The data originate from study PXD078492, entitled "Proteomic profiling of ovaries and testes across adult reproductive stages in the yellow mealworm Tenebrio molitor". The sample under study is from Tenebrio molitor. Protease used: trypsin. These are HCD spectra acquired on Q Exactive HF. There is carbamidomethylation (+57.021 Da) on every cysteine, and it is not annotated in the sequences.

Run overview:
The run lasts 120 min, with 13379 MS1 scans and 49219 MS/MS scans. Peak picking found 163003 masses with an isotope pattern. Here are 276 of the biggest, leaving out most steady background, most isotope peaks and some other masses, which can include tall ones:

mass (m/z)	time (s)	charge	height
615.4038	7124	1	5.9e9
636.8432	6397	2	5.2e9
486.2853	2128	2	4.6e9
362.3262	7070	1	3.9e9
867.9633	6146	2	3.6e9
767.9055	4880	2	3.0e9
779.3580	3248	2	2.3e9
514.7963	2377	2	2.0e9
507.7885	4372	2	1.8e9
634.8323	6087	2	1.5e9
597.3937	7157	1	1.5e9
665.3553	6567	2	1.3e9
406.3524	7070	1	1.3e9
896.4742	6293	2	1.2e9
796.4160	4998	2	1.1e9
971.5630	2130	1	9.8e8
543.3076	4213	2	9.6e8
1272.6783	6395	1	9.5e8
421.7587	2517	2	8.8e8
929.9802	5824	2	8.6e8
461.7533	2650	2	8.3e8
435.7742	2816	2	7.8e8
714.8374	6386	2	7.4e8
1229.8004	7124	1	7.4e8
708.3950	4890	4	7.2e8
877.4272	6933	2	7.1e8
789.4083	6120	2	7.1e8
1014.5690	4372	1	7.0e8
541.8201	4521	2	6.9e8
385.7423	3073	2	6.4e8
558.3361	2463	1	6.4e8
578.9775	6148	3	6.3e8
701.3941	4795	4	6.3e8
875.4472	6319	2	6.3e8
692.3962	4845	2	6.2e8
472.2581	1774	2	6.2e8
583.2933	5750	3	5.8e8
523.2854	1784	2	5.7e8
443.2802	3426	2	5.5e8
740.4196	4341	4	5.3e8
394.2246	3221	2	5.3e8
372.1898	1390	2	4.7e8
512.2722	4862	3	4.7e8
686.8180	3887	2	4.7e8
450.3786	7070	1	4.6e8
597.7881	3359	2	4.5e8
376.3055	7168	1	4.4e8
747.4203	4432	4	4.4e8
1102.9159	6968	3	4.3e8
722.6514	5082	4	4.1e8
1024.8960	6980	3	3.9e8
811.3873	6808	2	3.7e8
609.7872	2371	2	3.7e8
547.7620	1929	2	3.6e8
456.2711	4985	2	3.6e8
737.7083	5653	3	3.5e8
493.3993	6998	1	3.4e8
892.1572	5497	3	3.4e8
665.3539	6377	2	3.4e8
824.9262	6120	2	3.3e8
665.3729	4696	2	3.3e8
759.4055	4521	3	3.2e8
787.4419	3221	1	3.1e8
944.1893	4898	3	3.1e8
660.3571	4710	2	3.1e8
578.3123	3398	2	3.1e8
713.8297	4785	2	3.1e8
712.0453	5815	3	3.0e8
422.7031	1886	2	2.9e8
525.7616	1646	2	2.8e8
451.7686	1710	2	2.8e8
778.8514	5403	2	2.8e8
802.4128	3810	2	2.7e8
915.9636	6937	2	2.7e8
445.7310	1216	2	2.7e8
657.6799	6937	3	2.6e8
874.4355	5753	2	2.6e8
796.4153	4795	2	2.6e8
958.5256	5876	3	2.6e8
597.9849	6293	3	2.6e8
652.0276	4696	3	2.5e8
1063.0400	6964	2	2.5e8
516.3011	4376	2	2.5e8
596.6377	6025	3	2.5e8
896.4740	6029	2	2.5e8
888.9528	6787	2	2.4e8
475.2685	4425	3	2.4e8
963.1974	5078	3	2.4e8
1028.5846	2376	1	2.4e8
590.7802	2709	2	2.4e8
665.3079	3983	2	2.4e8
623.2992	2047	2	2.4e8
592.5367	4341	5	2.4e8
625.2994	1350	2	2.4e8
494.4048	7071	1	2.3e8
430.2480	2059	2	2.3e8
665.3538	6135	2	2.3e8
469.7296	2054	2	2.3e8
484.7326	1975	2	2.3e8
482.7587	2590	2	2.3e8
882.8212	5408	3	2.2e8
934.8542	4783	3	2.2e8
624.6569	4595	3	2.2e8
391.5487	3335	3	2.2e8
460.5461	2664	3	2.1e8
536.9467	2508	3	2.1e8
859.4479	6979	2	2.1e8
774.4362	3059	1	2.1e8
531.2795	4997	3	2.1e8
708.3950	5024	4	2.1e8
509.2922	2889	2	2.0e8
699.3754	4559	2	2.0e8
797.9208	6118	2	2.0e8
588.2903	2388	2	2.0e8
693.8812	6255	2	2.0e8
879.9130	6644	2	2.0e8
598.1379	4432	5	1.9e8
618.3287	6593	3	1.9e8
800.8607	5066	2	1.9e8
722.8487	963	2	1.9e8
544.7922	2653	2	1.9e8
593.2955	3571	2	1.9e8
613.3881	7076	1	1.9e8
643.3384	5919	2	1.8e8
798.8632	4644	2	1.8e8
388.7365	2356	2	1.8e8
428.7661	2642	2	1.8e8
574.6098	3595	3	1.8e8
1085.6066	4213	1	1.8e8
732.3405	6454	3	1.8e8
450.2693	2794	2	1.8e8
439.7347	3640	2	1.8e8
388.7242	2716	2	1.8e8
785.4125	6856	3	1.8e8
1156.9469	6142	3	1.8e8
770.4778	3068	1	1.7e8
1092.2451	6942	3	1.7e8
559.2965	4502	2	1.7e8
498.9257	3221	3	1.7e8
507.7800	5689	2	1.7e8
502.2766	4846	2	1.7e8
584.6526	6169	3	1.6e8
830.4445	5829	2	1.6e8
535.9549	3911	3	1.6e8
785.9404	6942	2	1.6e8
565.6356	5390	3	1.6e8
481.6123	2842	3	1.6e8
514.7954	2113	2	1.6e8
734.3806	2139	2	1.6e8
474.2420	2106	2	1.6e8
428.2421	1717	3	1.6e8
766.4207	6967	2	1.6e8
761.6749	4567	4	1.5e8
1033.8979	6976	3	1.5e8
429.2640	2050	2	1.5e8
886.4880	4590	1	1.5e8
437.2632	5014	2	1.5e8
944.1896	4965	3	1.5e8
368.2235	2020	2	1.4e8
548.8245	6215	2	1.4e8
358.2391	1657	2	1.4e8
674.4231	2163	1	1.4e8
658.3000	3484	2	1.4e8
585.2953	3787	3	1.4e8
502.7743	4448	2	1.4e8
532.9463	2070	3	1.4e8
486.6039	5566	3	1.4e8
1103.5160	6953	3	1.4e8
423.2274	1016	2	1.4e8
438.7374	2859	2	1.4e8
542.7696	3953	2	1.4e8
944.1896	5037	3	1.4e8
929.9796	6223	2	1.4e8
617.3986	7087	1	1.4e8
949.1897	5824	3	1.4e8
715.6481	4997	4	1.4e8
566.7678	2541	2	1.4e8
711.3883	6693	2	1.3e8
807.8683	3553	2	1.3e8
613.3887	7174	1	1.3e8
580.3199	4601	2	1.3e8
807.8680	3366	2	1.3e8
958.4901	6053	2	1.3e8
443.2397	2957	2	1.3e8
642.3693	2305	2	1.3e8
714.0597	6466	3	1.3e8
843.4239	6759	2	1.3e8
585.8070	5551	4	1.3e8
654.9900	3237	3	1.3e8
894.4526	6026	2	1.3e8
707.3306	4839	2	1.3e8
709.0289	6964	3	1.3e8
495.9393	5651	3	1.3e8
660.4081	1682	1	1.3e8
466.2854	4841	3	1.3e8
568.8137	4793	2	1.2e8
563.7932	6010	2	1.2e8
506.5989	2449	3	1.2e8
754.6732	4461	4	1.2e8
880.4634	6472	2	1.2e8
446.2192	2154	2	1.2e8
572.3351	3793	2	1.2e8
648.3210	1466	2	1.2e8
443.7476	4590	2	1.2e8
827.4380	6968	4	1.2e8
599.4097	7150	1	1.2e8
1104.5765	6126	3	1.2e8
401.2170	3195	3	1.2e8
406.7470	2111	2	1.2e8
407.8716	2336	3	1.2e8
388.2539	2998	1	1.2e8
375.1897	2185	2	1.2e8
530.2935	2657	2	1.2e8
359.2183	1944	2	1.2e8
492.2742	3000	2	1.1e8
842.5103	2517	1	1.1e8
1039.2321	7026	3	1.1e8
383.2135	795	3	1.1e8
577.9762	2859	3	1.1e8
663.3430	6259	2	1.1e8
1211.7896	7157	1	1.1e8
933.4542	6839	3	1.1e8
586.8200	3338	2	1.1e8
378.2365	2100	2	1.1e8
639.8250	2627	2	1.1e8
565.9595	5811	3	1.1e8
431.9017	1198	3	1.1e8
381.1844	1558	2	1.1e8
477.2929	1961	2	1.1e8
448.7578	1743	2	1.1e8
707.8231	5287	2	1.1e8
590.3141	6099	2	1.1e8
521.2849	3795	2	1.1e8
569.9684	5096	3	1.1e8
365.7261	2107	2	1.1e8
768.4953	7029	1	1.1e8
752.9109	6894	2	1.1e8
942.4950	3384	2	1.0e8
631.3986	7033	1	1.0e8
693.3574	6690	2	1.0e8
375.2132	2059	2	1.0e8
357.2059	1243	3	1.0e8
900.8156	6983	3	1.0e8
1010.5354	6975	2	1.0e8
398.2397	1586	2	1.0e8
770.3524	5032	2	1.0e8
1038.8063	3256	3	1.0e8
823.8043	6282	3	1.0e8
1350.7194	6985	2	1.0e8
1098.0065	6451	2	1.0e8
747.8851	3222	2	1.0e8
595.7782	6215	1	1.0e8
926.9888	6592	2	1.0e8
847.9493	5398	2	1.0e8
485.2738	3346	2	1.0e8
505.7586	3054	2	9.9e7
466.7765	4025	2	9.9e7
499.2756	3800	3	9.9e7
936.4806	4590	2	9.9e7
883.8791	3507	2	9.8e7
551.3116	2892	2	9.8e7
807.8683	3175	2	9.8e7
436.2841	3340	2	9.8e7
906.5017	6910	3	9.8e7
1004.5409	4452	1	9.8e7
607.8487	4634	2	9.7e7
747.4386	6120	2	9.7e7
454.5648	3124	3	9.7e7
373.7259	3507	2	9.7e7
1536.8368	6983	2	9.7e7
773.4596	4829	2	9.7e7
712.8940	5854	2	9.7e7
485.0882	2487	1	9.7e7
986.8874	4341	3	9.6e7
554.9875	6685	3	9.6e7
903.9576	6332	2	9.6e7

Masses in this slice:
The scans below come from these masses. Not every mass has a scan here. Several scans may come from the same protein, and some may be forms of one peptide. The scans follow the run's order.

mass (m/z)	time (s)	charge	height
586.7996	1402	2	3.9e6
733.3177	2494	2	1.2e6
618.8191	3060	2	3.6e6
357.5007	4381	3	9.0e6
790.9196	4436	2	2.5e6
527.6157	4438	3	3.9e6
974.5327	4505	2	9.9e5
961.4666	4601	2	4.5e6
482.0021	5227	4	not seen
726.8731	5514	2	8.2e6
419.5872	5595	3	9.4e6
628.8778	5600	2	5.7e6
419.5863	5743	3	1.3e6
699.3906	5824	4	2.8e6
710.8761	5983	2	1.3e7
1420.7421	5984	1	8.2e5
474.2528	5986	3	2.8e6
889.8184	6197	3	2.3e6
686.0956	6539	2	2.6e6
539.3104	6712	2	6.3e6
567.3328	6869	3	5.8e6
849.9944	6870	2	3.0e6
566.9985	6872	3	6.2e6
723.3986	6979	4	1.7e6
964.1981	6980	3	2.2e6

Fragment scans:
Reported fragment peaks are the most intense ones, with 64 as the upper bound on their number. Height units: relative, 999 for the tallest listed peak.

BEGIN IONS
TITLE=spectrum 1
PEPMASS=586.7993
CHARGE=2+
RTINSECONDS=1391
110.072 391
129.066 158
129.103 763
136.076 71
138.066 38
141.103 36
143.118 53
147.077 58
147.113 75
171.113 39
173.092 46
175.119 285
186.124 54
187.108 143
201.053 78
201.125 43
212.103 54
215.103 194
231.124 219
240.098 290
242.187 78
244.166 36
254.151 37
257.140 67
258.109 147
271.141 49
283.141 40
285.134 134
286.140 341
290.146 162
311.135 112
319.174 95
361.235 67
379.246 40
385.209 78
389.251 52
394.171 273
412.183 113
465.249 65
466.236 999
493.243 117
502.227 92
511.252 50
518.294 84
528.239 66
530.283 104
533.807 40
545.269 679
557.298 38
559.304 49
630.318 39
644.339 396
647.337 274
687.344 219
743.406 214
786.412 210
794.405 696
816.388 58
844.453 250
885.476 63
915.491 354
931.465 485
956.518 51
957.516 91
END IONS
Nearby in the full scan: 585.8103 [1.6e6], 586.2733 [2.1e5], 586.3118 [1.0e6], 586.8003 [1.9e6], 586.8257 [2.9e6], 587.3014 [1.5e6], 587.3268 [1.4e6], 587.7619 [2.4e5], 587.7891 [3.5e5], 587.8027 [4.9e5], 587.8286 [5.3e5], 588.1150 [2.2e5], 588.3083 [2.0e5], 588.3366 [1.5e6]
Rank 1: EQATVVPEGSR (confidence 99%)
From: tyrosinase (PPO, L7US91)
Assignments:
- y1, 175.119
- y3, 319.174
- y5, 545.269
- y6, 644.339
- y7, 743.406
- y8, 844.453
- y9, 915.491
- b2, 258.109
- y5-NH3, 528.239
- b2-H2O, 240.098
- b3-H2O, 311.135
- b4-H2O, 412.183
- b5-H2O, 511.252
Probable co-eluting peptide: IKHFEETLR (2+, m/z 586.83): b2 242.187, b3 379.246, y3 389.251, y4 518.294, y5 647.337, y6 794.405, y7 931.465

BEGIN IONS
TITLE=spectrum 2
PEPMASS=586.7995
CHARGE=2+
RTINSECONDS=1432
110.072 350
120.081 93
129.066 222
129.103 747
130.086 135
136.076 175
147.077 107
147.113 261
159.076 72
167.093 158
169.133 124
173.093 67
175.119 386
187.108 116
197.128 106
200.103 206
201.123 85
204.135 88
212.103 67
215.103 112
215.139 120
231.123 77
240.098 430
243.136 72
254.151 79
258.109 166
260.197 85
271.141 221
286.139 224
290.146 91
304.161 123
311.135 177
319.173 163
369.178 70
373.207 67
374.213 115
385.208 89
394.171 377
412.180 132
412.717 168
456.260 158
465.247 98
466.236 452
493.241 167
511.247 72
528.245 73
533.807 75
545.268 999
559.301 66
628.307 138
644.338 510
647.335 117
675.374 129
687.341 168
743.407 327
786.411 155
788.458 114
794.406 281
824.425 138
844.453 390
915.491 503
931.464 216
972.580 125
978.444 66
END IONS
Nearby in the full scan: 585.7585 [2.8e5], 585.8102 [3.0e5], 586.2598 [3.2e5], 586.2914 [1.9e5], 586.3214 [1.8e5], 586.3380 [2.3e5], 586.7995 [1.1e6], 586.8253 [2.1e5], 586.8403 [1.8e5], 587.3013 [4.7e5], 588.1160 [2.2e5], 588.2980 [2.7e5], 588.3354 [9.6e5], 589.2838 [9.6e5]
The same precursor as scan 1. Shared peaks include that scan's b2, y1, y3, y5, y6, y7, y8 and y9.
Rank 1: EQATVVPEGSR (confidence 99%)
From: tyrosinase (PPO, L7US91)
Assignments:
- y1, 175.119
- y3, 319.173
- y5, 545.268
- y6, 644.338
- y7, 743.407
- y8, 844.453
- y9, 915.491
- b2, 258.109
- y5-NH3, 528.245
- b2-H2O, 240.098
- b3-H2O, 311.135
- b4-H2O, 412.180
- b5-H2O, 511.247

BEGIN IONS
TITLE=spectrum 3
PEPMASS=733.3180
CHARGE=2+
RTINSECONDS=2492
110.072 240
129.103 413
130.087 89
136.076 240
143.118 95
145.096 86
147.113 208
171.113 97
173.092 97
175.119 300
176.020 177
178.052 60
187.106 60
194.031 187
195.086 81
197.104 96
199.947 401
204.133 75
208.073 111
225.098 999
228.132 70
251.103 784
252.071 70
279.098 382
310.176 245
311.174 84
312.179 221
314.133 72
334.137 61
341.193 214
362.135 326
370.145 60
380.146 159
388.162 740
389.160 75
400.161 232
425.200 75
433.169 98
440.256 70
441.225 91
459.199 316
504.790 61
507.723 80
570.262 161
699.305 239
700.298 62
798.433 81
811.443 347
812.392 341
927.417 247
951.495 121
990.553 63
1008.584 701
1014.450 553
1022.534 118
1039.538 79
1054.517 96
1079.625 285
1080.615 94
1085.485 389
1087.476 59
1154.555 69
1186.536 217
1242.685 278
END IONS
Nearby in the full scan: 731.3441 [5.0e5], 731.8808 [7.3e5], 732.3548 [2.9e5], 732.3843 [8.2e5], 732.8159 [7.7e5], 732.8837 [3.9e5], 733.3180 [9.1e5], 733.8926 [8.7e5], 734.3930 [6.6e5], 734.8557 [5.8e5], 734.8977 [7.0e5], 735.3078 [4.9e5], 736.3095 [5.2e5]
Rank 1: DYTASDLEEEHR via the M+1 peak (confidence 99%)
From: tyrosinase (PPO, L7US91)
Assignments:
- y1, 175.119
- y2, 312.179
- y3, 441.225
- y4, 570.262
- y5, 699.305
- y6, 812.392
- y7, 927.417
- y8, 1014.450
- y8++, 507.723
- y9, 1085.485
- y10, 1186.536
- b2, 279.098
- b3, 380.146
- b3-H2O, 362.135
- b4-H2O, 433.169
- a2, 251.103
- imm H, 110.072
- imm Y, 136.076

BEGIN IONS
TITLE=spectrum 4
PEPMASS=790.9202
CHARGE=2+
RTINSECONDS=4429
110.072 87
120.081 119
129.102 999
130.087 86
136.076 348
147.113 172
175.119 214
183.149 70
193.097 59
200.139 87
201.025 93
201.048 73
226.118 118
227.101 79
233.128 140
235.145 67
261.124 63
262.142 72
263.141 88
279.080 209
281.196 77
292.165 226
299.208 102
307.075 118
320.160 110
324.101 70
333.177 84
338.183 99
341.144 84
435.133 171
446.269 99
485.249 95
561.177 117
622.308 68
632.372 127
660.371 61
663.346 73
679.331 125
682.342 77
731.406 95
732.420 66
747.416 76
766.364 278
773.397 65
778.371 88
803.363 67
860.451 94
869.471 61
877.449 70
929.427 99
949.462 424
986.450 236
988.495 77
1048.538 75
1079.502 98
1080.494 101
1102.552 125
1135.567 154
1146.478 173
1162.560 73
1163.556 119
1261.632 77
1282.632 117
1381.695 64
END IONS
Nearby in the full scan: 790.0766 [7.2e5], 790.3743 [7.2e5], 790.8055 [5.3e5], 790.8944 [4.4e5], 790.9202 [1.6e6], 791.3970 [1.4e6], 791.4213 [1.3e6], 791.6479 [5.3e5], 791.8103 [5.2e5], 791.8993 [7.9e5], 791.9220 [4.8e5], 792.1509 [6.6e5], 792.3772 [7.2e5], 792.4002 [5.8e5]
Rank 1: KAVFSVPNEYLADK (confidence 99%)
From: tyrosinase (PPO, L7US91)
Assignments:
- y1, 147.113
- y2, 262.142
- y3, 333.177
- y8, 949.462
- y9, 1048.538
- y11, 1282.632
- y12, 1381.695
- b2, 200.139
- b3, 299.208
- b4, 446.269
- b6, 632.372
- b10, 1135.567
- y1-H2O, 129.102
- y1-NH3, 130.087
- y12-H2O++, 682.342
- b3-H2O, 281.196
- internal-PNE, 341.144
- imm F, 120.081
- imm Y, 136.076

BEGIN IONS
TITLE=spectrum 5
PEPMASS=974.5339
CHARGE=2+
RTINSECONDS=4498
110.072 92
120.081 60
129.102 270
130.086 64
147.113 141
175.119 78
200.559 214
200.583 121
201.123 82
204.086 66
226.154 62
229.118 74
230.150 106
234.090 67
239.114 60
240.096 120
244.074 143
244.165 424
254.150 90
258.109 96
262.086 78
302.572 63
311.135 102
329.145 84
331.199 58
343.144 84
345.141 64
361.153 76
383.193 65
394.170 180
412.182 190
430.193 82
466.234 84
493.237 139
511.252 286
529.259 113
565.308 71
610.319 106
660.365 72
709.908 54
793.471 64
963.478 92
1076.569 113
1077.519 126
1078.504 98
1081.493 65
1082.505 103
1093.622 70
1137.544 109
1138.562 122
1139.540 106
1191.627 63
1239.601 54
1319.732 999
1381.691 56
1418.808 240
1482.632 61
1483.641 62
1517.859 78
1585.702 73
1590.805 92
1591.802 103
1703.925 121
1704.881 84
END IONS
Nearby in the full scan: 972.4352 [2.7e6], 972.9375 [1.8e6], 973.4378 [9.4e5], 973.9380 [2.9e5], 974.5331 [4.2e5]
Rank 1: EQATVVPEGSRPPIEIPK via the M+1 peak (confidence 99%)
From: tyrosinase (PPO, L7US91)
Assignments:
- y1, 147.113
- y2, 244.165
- y7, 793.471
- y10, 1093.622
- y12, 1319.732
- y12++, 660.365
- y13, 1418.808
- y13++, 709.908
- y14, 1517.859
- b2, 258.109
- b3, 329.145
- b4, 430.193
- b5, 529.259
- b15, 1590.805
- b16, 1703.925
- y1-H2O, 129.102
- y1-NH3, 130.086
- y2-H2O, 226.154
- b2-H2O, 240.096
- b3-H2O, 311.135
- b4-H2O, 412.182
- b5-H2O, 511.252
- b6-H2O, 610.319
- b11-NH3, 1137.544
- internal-TV, 201.123
- internal-VPEG, 383.193
- b15 M+1, 1591.802

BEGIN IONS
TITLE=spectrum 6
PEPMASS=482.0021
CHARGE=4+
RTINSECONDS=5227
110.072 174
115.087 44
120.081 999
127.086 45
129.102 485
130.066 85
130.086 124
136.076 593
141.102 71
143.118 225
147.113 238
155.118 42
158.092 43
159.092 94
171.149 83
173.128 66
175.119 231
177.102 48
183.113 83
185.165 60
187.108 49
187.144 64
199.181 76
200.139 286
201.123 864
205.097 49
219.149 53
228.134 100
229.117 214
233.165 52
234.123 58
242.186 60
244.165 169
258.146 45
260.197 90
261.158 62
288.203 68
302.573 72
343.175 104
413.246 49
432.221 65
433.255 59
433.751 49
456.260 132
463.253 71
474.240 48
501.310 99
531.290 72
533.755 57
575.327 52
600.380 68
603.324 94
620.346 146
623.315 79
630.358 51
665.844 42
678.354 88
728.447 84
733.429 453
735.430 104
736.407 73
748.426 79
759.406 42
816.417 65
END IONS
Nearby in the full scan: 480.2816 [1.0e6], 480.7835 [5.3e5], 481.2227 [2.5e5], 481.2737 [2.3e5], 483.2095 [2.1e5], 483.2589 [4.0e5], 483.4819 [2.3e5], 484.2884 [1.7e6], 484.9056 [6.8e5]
Rank 1: RGELFYYMHQQIIAR (confidence 98%)
From: tyrosinase (PPO, L7US91)
Assignments:
- y1, 175.119
- y5, 600.380
- y6, 728.447
- y7++, 433.255
- b3, 343.175
- b4, 456.260
- b5, 603.324
- y1-NH3, 158.092
- a5, 575.327
- imm H, 110.072
- imm F, 120.081
- imm Y, 136.076

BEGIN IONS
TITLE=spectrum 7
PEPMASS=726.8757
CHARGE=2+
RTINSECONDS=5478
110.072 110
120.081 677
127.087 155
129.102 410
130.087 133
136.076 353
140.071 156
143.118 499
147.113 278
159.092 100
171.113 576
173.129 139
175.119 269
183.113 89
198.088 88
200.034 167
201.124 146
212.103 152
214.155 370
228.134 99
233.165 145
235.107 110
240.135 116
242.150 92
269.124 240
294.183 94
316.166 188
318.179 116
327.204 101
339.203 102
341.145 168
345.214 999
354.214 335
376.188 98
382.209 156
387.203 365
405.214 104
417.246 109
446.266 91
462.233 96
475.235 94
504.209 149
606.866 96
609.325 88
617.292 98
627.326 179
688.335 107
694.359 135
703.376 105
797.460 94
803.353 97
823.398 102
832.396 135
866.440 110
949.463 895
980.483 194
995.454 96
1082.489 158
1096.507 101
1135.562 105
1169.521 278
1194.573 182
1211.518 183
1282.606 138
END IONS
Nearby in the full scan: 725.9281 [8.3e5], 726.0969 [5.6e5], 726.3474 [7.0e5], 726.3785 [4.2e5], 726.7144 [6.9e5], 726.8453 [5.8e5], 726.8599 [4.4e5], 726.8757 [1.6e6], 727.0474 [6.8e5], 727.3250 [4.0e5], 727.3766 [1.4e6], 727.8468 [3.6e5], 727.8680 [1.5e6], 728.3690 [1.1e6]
Compared with scan 4, this peptide measures about 128.09 Da lighter. Shared peaks include that scan's y1 and y8. Shifted by that mass: scan 4's b3 to 171.113 (b2 here), b4 to 318.179 (b3 here).
Rank 1: AVFSVPNEYLADK (confidence 99%)
From: tyrosinase (PPO, L7US91)
Assignments:
- y1, 147.113
- y4, 446.266
- y5, 609.325
- y8, 949.463
- y8++, 475.235
- y10, 1135.562
- b2, 171.113
- b3, 318.179
- b4, 405.214
- y1-H2O, 129.102
- y1-NH3, 130.087
- b4-H2O, 387.203
- a2, 143.118
- internal-PNE, 341.145
- internal-PNEY, 504.209
- internal-PNEYL, 617.292
- internal-PNEYLA, 688.335
- imm F, 120.081
- imm Y, 136.076
Probable co-eluting peptide: IFDVNYQISAER (2+, m/z 727.87): y1 175.119, b3 376.188, y4 462.233, y6 703.376, y7 866.440, y8 980.483, y10 1194.573

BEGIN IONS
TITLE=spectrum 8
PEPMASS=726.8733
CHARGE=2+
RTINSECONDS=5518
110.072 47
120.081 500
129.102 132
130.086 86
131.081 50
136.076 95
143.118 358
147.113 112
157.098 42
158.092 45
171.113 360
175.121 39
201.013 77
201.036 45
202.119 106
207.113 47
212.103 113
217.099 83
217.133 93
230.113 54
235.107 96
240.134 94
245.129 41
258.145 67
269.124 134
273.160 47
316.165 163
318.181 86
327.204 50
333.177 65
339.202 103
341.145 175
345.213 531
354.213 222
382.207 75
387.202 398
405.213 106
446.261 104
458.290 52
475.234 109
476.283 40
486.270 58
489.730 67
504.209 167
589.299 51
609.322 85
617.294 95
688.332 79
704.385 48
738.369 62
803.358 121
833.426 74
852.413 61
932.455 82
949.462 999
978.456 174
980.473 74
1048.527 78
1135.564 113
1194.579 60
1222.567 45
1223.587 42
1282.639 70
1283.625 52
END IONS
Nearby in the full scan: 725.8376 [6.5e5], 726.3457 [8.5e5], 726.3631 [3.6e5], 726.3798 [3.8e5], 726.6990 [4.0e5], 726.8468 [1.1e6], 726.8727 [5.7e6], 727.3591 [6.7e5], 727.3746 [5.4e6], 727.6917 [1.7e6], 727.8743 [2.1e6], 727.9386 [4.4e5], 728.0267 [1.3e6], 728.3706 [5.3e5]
Same precursor as scan 7. Shared peaks include that scan's b3, b4, y1, y4, y5, y8, y8++ and y10.
Rank 1: AVFSVPNEYLADK (confidence 99%)
From: tyrosinase (PPO, L7US91)
Assignments:
- y1, 147.113
- y3, 333.177
- y4, 446.261
- y5, 609.322
- y6, 738.369
- y7, 852.413
- y8, 949.462
- y8++, 475.234
- y9, 1048.527
- y10, 1135.564
- y11, 1282.639
- b2, 171.113
- b3, 318.181
- b4, 405.213
- y1-H2O, 129.102
- y1-NH3, 130.086
- b4-H2O, 387.202
- b5-H2O, 486.270
- a2, 143.118
- internal-FS-CO, 207.113
- internal-PN, 212.103
- internal-FS-H2O, 217.099
- internal-FS, 235.107
- internal-PNE, 341.145
- internal-PNEY, 504.209
- internal-PNEYL, 617.294
- internal-PNEYLA, 688.332
- imm F, 120.081
- imm Y, 136.076

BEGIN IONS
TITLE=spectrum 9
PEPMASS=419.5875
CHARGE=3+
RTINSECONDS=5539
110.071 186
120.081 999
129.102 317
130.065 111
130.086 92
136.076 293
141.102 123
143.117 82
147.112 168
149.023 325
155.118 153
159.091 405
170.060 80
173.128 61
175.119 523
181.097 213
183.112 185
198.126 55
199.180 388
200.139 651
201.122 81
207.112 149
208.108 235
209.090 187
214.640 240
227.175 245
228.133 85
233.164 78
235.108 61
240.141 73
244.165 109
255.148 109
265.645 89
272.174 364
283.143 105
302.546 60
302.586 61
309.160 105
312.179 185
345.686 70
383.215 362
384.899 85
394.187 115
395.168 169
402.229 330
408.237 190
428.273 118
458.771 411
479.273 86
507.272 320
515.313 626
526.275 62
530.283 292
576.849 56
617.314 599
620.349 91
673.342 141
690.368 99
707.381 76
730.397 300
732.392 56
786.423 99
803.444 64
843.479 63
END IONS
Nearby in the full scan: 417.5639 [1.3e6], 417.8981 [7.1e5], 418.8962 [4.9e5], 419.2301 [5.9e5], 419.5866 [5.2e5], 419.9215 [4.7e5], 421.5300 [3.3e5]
Rank 1: NILLLFDRPR (confidence 99%)
From: tyrosinase (PPO, L7US91)
Assignments:
- y1, 175.119
- y2, 272.174
- y3, 428.273
- y3++, 214.640
- y5, 690.368
- y5++, 345.686
- y6, 803.444
- y6++, 402.229
- y7++, 458.771
- y8++, 515.313
- b2, 228.133
- y2-NH3, 255.148
- y4-NH3, 526.275
- y5-NH3, 673.342
- y6-NH3, 786.423
- a2, 200.139
- imm F, 120.081

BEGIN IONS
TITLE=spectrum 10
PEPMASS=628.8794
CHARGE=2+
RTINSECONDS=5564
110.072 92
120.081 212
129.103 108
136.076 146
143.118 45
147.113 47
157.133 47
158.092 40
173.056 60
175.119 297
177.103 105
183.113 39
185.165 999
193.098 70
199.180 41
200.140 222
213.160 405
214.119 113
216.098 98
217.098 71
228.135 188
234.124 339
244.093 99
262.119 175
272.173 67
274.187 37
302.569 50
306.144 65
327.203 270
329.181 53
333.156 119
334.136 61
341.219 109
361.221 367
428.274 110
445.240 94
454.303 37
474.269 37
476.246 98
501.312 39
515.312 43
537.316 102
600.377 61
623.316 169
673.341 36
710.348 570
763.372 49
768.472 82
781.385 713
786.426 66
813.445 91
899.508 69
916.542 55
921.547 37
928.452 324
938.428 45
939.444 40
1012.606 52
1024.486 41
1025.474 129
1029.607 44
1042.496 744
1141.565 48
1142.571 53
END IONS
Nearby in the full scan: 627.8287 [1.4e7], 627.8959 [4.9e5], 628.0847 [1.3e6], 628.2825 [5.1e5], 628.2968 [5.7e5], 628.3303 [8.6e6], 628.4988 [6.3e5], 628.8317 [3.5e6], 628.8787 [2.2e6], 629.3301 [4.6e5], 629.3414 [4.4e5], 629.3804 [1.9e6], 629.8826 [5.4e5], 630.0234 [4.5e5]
The same neutral mass as scan 9, in a different charge state and at about the same time. The peaks in common include scan 9's b2, y1, y2, y3 and y8++.
Rank 1: NILLLFDRPR (confidence 99%)
From: tyrosinase (PPO, L7US91)
Assignments:
- y1, 175.119
- y2, 272.173
- y3, 428.274
- y7, 916.542
- y8++, 515.312
- b2, 228.135
- b3, 341.219
- b4, 454.303
- y1-NH3, 158.092
- y5-NH3, 673.341
- y6-NH3, 786.426
- y7-NH3, 899.508
- a2, 200.140
- imm F, 120.081
Probable co-eluting peptide: LVNFASFDSVR (2+, m/z 627.83): b2 213.160, y2 274.187, b3 327.203, y3 361.221, b4 474.269, y4 476.246, y5 623.316, y6 710.348, y7 781.385, y8 928.452, y9 1042.496, y10 1141.565

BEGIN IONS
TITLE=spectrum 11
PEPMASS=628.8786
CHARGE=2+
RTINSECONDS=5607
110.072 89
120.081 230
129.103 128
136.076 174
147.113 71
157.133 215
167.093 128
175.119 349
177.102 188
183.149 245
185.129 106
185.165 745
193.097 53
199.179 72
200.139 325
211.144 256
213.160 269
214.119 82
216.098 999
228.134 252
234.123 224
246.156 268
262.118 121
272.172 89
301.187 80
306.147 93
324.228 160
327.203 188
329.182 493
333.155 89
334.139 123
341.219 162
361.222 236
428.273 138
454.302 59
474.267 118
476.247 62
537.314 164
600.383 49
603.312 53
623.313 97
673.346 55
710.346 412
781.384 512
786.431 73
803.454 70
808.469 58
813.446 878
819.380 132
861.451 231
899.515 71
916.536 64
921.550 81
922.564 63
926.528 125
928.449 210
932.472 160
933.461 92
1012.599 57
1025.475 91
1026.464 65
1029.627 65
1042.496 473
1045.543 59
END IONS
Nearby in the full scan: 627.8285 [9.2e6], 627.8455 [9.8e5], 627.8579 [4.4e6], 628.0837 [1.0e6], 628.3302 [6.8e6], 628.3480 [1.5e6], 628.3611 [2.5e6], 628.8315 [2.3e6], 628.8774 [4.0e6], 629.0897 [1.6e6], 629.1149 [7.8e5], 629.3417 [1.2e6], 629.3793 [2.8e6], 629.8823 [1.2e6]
The same precursor as scan 10. The peaks in common include scan 10's b2, b3, b4, y1, y2, y3 and y7.
Rank 1: NILLLFDRPR (confidence 99%)
From: tyrosinase (PPO, L7US91)
Assignments:
- y1, 175.119
- y2, 272.172
- y3, 428.273
- y6, 803.454
- y7, 916.536
- y8, 1029.627
- b2, 228.134
- b3, 341.219
- b4, 454.302
- y5-NH3, 673.346
- y6-NH3, 786.431
- y7-NH3, 899.515
- y8-NH3, 1012.599
- a2, 200.139
- imm F, 120.081

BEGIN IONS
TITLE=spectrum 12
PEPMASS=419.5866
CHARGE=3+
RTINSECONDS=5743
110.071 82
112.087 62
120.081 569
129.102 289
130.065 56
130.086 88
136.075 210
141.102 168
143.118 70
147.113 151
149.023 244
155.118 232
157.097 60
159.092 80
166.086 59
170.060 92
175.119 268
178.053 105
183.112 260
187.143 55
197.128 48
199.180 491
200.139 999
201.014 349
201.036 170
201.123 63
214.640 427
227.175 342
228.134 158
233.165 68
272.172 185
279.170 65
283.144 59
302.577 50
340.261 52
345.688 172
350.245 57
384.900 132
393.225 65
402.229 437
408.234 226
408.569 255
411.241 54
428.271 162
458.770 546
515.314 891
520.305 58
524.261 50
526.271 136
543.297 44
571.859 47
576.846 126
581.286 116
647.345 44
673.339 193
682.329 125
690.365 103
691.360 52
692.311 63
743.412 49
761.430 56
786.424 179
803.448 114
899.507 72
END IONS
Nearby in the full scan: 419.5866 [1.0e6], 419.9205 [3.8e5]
Same precursor as scan 9, but 3 min later. Shared peaks include scan 9's y3, y3++, y5, y5++, y6, y6++, y7++ and y8++.
Rank 1: NILLLFDRPR (confidence 99%)
From: tyrosinase (PPO, L7US91)
Assignments:
- y1, 175.119
- y2, 272.172
- y3, 428.271
- y3++, 214.640
- y4, 543.297
- y5, 690.365
- y5++, 345.688
- y6, 803.448
- y6++, 402.229
- y7++, 458.770
- y8++, 515.314
- y9++, 571.859
- b2, 228.134
- y3-NH3, 411.241
- y4-NH3, 526.271
- y5-NH3, 673.339
- y6-NH3, 786.424
- y6-H2O++, 393.225
- y7-NH3, 899.507
- a2, 200.139
- internal-IL-CO, 199.180
- internal-IL, 227.175
- internal-ILL, 340.261
- imm R-NH3, 112.087
- imm F, 120.081

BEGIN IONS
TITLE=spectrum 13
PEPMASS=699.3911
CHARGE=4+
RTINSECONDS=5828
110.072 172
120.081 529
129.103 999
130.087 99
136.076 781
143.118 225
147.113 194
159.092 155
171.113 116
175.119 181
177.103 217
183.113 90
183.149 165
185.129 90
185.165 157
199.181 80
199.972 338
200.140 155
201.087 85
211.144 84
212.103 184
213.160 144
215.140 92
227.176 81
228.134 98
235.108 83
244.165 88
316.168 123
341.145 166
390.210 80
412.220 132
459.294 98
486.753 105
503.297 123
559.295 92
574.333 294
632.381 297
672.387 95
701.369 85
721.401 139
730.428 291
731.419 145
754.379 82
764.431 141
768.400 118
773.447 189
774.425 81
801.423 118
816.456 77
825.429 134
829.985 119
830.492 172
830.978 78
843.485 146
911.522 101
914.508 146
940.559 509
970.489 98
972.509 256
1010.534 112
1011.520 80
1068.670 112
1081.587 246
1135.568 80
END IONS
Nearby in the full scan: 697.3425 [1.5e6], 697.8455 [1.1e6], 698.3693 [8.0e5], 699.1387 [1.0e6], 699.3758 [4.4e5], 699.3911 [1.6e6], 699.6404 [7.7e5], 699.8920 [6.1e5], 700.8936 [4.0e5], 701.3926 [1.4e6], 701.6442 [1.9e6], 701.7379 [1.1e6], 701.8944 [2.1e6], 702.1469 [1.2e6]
Rank 1: KAVFSVPNEYLADKYKPLGVALTNR via the M+1 peak (confidence 99%)
From: tyrosinase (PPO, L7US91)
Assignments:
- y1, 175.119
- y3, 390.210
- y4, 503.297
- y5, 574.333
- y7, 730.428
- y9, 940.559
- y10, 1068.670
- y14++, 773.447
- y15++, 829.985
- y16++, 911.522
- y19++, 1081.587
- y19+++, 721.401
- b2, 200.140
- b6, 632.381
- b8, 843.485
- b9, 972.509
- b9++, 486.753
- b10, 1135.568
- b21+++, 764.431
- b2-NH3, 183.113
- b10-H2O++, 559.295
- internal-AV-CO, 143.118
- internal-AV, 171.113
- internal-PL-CO, 183.149
- internal-LA, 185.129
- internal-PL, 211.144
- internal-PN, 212.103
- internal-LT, 215.140
- internal-GVA, 228.134
- internal-FS, 235.108
- internal-PNE, 341.145
- imm F, 120.081
- imm Y, 136.076
- y15++ M+1, 830.492

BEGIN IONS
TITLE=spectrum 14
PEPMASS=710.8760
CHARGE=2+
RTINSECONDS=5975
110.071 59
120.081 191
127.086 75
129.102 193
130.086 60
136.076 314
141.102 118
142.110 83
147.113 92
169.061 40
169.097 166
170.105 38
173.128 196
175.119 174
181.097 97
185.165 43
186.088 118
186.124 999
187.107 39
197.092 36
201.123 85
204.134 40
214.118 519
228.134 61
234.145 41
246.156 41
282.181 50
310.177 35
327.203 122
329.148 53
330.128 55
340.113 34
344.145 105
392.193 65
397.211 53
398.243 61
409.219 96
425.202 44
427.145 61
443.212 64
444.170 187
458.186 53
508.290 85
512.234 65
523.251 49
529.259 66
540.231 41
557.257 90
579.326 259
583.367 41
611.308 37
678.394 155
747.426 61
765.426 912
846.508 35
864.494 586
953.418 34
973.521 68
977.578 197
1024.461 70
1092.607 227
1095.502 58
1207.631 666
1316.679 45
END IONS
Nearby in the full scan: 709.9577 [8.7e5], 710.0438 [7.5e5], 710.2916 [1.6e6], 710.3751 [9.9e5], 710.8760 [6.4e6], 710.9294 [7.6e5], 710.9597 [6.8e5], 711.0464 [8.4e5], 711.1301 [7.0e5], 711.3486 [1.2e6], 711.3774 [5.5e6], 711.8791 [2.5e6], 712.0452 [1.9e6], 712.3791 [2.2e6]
Rank 1: NVDDLVSVAVYAR (confidence 99%)
From: tyrosinase (PPO, L7US91)
Assignments:
- y1, 175.119
- y2, 246.156
- y3, 409.219
- y4, 508.290
- y5, 579.326
- y6, 678.394
- y7, 765.426
- y8, 864.494
- y9, 977.578
- y10, 1092.607
- y11, 1207.631
- b2, 214.118
- b3, 329.148
- b4, 444.170
- b5, 557.257
- y3-NH3, 392.193
- b2-NH3, 197.092
- b4-NH3, 427.145
- b5-NH3, 540.231
- a2, 186.124
- a5, 529.259
- internal-VS-H2O, 169.097
- internal-VS, 187.107
- internal-VDD, 330.128
- internal-DDL, 344.145
- internal-VDDL, 443.212
- imm Y, 136.076

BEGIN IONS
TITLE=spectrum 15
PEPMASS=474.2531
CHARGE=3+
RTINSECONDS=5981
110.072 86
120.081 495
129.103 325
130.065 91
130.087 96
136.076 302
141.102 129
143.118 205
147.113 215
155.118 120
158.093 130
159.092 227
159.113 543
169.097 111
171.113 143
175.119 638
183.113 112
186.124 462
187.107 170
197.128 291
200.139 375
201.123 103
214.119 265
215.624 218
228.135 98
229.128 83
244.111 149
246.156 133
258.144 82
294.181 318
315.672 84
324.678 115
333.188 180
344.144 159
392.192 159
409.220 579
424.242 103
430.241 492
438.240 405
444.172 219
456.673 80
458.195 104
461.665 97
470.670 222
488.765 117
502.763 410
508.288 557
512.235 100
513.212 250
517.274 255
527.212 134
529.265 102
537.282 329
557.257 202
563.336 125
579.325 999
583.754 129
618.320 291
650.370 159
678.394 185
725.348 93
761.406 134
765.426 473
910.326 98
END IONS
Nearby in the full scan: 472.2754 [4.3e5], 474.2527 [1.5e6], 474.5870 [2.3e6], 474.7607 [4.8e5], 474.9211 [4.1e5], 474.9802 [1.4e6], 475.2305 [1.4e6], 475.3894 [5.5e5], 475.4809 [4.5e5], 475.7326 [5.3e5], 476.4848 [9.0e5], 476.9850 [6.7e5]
The same neutral mass as scan 14, in a different charge state and at about the same time. Recurring here: that scan's b5, y1, y2, y3, y4, y5, y6 and y7.
Rank 1: NVDDLVSVAVYAR (confidence 99%)
From: tyrosinase (PPO, L7US91)
Assignments:
- y1, 175.119
- y2, 246.156
- y3, 409.220
- y4, 508.288
- y5, 579.325
- y6, 678.394
- y7, 765.426
- b2, 214.119
- b4, 444.172
- b5, 557.257
- y1-NH3, 158.093
- y2-NH3, 229.128
- y3-NH3, 392.192
- y8-NH3++, 424.242
- b7-H2O, 725.348
- a2, 186.124
- a5, 529.265
- internal-SVA, 258.144
- internal-DDL, 344.144
- imm Y, 136.076

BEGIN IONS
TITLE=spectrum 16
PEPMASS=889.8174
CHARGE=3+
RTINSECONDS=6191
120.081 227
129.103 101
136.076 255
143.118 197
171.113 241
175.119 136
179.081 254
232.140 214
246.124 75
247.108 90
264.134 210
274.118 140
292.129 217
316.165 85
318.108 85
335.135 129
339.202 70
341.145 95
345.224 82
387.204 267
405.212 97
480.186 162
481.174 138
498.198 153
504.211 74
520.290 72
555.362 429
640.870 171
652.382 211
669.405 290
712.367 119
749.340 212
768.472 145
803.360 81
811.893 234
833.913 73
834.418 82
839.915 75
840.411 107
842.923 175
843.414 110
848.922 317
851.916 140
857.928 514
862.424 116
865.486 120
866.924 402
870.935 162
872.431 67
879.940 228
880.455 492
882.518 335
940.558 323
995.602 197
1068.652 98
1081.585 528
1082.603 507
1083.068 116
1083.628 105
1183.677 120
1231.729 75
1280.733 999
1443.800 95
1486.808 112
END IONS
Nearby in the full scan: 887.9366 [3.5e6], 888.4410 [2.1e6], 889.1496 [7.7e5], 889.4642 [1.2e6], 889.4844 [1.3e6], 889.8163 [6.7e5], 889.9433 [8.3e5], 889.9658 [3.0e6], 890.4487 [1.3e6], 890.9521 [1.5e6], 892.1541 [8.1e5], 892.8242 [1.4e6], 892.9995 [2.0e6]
Rank 1: AVFSVPNEYLADKYKPLGVALTNR via the M+2 peak (confidence 90%)
From: tyrosinase (PPO, L7US91)
Assignments:
- y1, 175.119
- y9, 940.558
- y10, 1068.652
- y19++, 1081.585
- b2, 171.113
- b4, 405.212
- b4-H2O, 387.204
- a2, 143.118
- imm F, 120.081
- imm Y, 136.076

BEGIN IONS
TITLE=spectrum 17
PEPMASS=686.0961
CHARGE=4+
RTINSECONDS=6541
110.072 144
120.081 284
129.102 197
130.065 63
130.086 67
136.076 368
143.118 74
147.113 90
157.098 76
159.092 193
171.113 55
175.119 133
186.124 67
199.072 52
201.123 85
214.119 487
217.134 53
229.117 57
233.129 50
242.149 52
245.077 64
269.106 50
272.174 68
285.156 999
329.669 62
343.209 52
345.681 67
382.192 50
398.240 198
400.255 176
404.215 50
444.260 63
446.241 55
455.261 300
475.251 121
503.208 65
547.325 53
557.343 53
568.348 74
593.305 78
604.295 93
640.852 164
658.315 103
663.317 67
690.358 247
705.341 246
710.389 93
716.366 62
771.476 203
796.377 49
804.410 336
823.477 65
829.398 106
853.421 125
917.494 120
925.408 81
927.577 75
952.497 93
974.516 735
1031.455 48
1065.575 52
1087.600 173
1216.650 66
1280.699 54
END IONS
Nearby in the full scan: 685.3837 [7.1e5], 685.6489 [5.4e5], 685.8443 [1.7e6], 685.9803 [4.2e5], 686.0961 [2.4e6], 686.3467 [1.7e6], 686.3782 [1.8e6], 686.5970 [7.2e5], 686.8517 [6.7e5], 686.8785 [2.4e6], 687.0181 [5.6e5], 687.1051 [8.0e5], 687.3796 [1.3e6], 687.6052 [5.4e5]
Rank 1: EDLGINLHHWHWHLVYPFEAAR via the M+1 peak (confidence 90%)
From: tyrosinase (PPO, L7US91)
Assignments:
- y1, 175.119
- y4, 446.241
- y5, 593.305
- y6, 690.358
- y6++, 345.681
- y7, 853.421
- y8, 952.497
- y9, 1065.575
- b2, 245.077
- b13-H2O++, 829.398
- internal-GIN, 285.156
- internal-LGIN, 398.240
- imm H, 110.072
- imm F, 120.081
- imm Y, 136.076
- imm W, 159.092

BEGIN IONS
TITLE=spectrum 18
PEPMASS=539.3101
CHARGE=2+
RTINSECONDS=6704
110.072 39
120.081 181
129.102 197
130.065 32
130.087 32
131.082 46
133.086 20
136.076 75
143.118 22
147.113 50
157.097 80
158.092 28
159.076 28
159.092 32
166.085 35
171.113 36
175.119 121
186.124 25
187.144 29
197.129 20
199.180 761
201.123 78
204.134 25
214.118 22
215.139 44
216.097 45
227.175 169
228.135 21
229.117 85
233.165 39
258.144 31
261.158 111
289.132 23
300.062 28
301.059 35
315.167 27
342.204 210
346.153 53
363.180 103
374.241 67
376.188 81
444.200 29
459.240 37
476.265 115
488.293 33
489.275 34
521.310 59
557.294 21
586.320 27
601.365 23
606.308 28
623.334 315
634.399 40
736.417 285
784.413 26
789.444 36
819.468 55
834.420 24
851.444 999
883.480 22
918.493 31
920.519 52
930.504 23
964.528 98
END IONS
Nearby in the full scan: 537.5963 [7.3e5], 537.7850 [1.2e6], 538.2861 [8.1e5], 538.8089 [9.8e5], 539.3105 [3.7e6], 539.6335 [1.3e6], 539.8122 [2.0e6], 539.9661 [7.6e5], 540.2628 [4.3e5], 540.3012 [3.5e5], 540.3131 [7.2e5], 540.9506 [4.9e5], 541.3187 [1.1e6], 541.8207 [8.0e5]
Rank 1: LIDIFLGMR (confidence 99%)
From: tyrosinase (PPO, L7US91)
Assignments:
- y1, 175.119
- y3, 363.180
- y4, 476.265
- y5, 623.334
- y6, 736.417
- y7, 851.444
- y8, 964.528
- b2, 227.175
- b3, 342.204
- y1-NH3, 158.092
- y2-NH3, 289.132
- y3-NH3, 346.153
- y4-NH3, 459.240
- y5-NH3, 606.308
- y7-NH3, 834.420
- a2, 199.180
- internal-LG-CO, 143.118
- internal-LG, 171.113
- internal-ID-CO, 201.123
- internal-ID, 229.117
- internal-IF-CO, 233.165
- internal-IF, 261.158
- internal-IFL, 374.241
- internal-DIF, 376.188
- imm F, 120.081

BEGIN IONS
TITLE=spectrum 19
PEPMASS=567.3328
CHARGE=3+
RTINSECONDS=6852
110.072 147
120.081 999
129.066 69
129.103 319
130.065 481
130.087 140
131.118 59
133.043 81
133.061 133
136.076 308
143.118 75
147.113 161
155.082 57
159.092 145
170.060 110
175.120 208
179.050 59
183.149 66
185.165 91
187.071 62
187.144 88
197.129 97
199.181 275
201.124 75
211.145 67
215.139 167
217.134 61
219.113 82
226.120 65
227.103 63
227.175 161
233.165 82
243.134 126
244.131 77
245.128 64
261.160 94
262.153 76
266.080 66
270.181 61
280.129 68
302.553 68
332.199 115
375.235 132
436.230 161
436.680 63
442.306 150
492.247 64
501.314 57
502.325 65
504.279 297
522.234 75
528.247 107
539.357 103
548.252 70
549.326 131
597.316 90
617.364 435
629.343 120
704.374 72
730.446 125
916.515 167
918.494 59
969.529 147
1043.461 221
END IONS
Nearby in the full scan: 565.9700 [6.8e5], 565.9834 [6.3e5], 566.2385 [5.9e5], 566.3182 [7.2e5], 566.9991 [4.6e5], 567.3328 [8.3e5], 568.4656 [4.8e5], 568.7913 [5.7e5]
Rank 1: KISIPPFGEILELSR via the M+1 peak (confidence 99%)
From: tyrosinase (PPO, L7US91)
Assignments:
- y1, 175.120
- y2, 262.153
- y3, 375.235
- y4, 504.279
- y5, 617.364
- y6, 730.446
- y8, 916.515
- y11++, 629.343
- b4, 442.306
- b5, 539.357
- b5++, 270.181
- b9, 969.529
- y2-NH3, 245.128
- y4-NH3++, 244.131
- internal-PPFGE, 528.247
- imm F, 120.081

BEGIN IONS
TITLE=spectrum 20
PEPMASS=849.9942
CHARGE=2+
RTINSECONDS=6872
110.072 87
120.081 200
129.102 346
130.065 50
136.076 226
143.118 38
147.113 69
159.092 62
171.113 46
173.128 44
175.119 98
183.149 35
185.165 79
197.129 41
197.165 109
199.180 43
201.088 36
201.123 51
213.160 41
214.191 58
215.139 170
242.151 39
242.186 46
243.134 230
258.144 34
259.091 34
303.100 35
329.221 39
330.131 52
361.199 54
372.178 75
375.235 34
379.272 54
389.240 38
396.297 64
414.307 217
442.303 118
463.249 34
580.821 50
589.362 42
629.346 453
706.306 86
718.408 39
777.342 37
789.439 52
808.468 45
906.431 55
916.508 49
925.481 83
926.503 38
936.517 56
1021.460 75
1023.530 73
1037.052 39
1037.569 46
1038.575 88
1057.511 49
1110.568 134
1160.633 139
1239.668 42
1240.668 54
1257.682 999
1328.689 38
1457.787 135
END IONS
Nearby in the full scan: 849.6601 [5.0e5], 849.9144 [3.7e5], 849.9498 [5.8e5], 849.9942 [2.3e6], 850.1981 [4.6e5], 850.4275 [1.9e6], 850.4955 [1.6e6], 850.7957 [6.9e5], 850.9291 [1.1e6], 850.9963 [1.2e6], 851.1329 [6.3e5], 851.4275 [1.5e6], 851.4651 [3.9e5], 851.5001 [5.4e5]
Rank 1: KISIPPFGEILELSR (confidence 99%)
From: tyrosinase (PPO, L7US91)
Assignments:
- y1, 175.119
- y3, 375.235
- y8, 916.508
- y10, 1160.633
- y10++, 580.821
- y11, 1257.682
- y11++, 629.346
- y13, 1457.787
- b2, 242.186
- b3, 329.221
- b4, 442.303
- y11-H2O, 1239.668
- y11-NH3, 1240.668
- a2, 214.191
- a4, 414.307
- internal-IS-CO, 173.128
- internal-IS, 201.123
- internal-EI-CO, 215.139
- internal-EI, 243.134
- imm F, 120.081

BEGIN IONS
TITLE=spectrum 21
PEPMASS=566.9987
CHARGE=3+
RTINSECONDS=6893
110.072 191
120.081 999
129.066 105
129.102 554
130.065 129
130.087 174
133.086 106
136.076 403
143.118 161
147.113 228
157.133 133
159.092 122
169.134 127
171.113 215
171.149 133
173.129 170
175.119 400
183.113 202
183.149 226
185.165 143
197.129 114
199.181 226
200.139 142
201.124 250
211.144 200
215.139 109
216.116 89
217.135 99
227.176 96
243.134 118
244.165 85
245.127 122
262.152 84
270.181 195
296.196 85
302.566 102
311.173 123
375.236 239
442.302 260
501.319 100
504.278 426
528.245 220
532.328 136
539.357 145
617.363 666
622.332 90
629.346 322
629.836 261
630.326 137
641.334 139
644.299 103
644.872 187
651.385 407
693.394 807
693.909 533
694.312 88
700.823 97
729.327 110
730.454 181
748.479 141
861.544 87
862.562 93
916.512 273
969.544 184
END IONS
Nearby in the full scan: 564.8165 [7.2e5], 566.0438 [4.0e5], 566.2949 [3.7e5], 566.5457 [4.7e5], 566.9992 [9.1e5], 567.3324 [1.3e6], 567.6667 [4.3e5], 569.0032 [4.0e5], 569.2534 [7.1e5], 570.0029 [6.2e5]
The same neutral mass as scan 20, at another charge and at about the same time. The peaks in common include that scan's b4, y1, y3, y8 and y11++.
Rank 1: KISIPPFGEILELSR (confidence 99%)
From: tyrosinase (PPO, L7US91)
Assignments:
- y1, 175.119
- y2, 262.152
- y3, 375.236
- y4, 504.278
- y5, 617.363
- y6, 730.454
- y8, 916.512
- y11++, 629.346
- b4, 442.302
- b5, 539.357
- b5++, 270.181
- b9, 969.544
- y2-NH3, 245.127
- internal-PPFGE, 528.245
- internal-PPFGEI, 641.334
- imm F, 120.081

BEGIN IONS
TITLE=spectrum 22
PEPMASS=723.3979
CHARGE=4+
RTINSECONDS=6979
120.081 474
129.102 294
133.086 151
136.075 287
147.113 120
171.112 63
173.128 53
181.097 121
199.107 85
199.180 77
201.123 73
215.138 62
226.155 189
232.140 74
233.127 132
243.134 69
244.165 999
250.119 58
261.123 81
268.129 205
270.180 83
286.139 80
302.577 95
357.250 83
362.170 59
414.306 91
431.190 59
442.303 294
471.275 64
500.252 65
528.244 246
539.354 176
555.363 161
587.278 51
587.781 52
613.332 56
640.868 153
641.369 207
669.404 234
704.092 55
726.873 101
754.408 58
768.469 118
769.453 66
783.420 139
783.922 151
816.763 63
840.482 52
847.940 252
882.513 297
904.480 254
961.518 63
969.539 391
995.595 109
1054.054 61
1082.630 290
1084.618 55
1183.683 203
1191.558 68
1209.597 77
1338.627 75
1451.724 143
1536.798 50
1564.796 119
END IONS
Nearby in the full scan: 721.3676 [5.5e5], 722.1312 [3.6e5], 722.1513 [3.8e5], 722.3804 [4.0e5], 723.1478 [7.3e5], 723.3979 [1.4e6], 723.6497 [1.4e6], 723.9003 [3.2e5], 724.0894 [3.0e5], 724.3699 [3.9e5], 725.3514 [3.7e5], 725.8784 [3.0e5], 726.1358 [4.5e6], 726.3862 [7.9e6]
Rank 1: KISIPPFGEILELSRDENFSLFIPK via the M+1 peak (confidence 99%)
From: tyrosinase (PPO, L7US91)
Assignments:
- y1, 147.113
- y2, 244.165
- y3, 357.250
- y12++, 726.873
- y13++, 783.420
- y14++, 847.940
- y15++, 904.480
- y18++, 1054.054
- y21+++, 816.763
- b4, 442.303
- b5, 539.354
- b5++, 270.180
- b9, 969.539
- b10, 1082.630
- y1-H2O, 129.102
- y2-H2O, 226.155
- a4, 414.306
- internal-IS-CO, 173.128
- internal-IS, 201.123
- internal-EI-CO, 215.138
- internal-EI, 243.134
- internal-PFGE, 431.190
- internal-PPFGE, 528.244
- imm F, 120.081
- y13++ M+1, 783.922

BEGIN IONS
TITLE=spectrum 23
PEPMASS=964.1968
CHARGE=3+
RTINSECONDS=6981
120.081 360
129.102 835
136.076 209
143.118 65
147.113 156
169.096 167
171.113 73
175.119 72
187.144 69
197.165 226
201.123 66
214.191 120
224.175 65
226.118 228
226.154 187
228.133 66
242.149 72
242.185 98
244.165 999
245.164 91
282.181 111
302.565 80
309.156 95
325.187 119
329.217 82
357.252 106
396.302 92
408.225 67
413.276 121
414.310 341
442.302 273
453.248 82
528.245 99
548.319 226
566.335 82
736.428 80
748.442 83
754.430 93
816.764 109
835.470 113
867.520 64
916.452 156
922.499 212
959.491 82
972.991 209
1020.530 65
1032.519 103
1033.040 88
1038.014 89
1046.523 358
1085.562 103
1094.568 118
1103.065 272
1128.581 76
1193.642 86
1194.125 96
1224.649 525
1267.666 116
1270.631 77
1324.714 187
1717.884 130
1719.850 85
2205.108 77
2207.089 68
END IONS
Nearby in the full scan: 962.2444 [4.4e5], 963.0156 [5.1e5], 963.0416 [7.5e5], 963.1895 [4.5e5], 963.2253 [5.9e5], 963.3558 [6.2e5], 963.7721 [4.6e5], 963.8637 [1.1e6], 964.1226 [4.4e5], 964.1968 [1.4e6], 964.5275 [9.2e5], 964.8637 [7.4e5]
Rank 1: KISIPPFGEILELSRDENFSLFIPK via the M+1 peak (confidence 90%)
From: tyrosinase (PPO, L7US91)
Assignments:
- y1, 147.113
- y2, 244.165
- y3, 357.252
- y9, 1094.568
- y21++, 1224.649
- y23++, 1324.714
- b2, 242.185
- b3, 329.217
- b4, 442.302
- b21++, 1193.642
- y1-H2O, 129.102
- y2-H2O, 226.154
- b2-H2O, 224.175
- b14-NH3++, 754.430
- b20-NH3++, 1128.581
- a2, 214.191
- a4, 414.310
- internal-PPFGE, 528.245
- imm F, 120.081

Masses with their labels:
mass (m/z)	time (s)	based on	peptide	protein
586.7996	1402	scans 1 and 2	EQATVVPEGSR	PPO
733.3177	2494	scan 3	DYTASDLEEEHR via the M+1 peak	PPO
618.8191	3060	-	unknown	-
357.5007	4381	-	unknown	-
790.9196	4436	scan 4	KAVFSVPNEYLADK	PPO
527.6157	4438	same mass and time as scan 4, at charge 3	KAVFSVPNEYLADK	PPO
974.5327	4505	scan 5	EQATVVPEGSRPPIEIPK via the M+1 peak	PPO
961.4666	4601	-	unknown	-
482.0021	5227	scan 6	RGELFYYMHQQIIAR	PPO
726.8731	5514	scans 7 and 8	AVFSVPNEYLADK	PPO
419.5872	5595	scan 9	NILLLFDRPR	PPO
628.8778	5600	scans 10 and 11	NILLLFDRPR	PPO
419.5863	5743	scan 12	NILLLFDRPR	PPO
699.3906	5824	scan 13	KAVFSVPNEYLADKYKPLGVALTNR via the M+1 peak	PPO
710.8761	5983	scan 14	NVDDLVSVAVYAR	PPO
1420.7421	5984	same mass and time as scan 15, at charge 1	NVDDLVSVAVYAR	PPO
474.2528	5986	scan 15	NVDDLVSVAVYAR	PPO
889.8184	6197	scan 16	AVFSVPNEYLADKYKPLGVALTNR via the M+2 peak	PPO
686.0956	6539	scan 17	EDLGINLHHWHWHLVYPFEAAR via the M+1 peak	PPO
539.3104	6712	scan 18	LIDIFLGMR	PPO
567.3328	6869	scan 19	KISIPPFGEILELSR via the M+1 peak	PPO
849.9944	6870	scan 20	KISIPPFGEILELSR	PPO
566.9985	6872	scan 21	KISIPPFGEILELSR	PPO
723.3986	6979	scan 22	KISIPPFGEILELSRDENFSLFIPK via the M+1 peak	PPO
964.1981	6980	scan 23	KISIPPFGEILELSRDENFSLFIPK via the M+1 peak	PPO

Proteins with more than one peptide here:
- Scans 1, 2, 3, 4, 5, 6, 7, 8, 9, 10, 11, 12, 13, 14, 15, 16, 17, 18, 19, 20, 21, 22 and 23: 14 peptides of tyrosinase (PPO, L7US91). These scans cover residues 6-15, 26-50, 63-87, 95-116, 165-194, 200-221 and 229-243 of its 684 residues.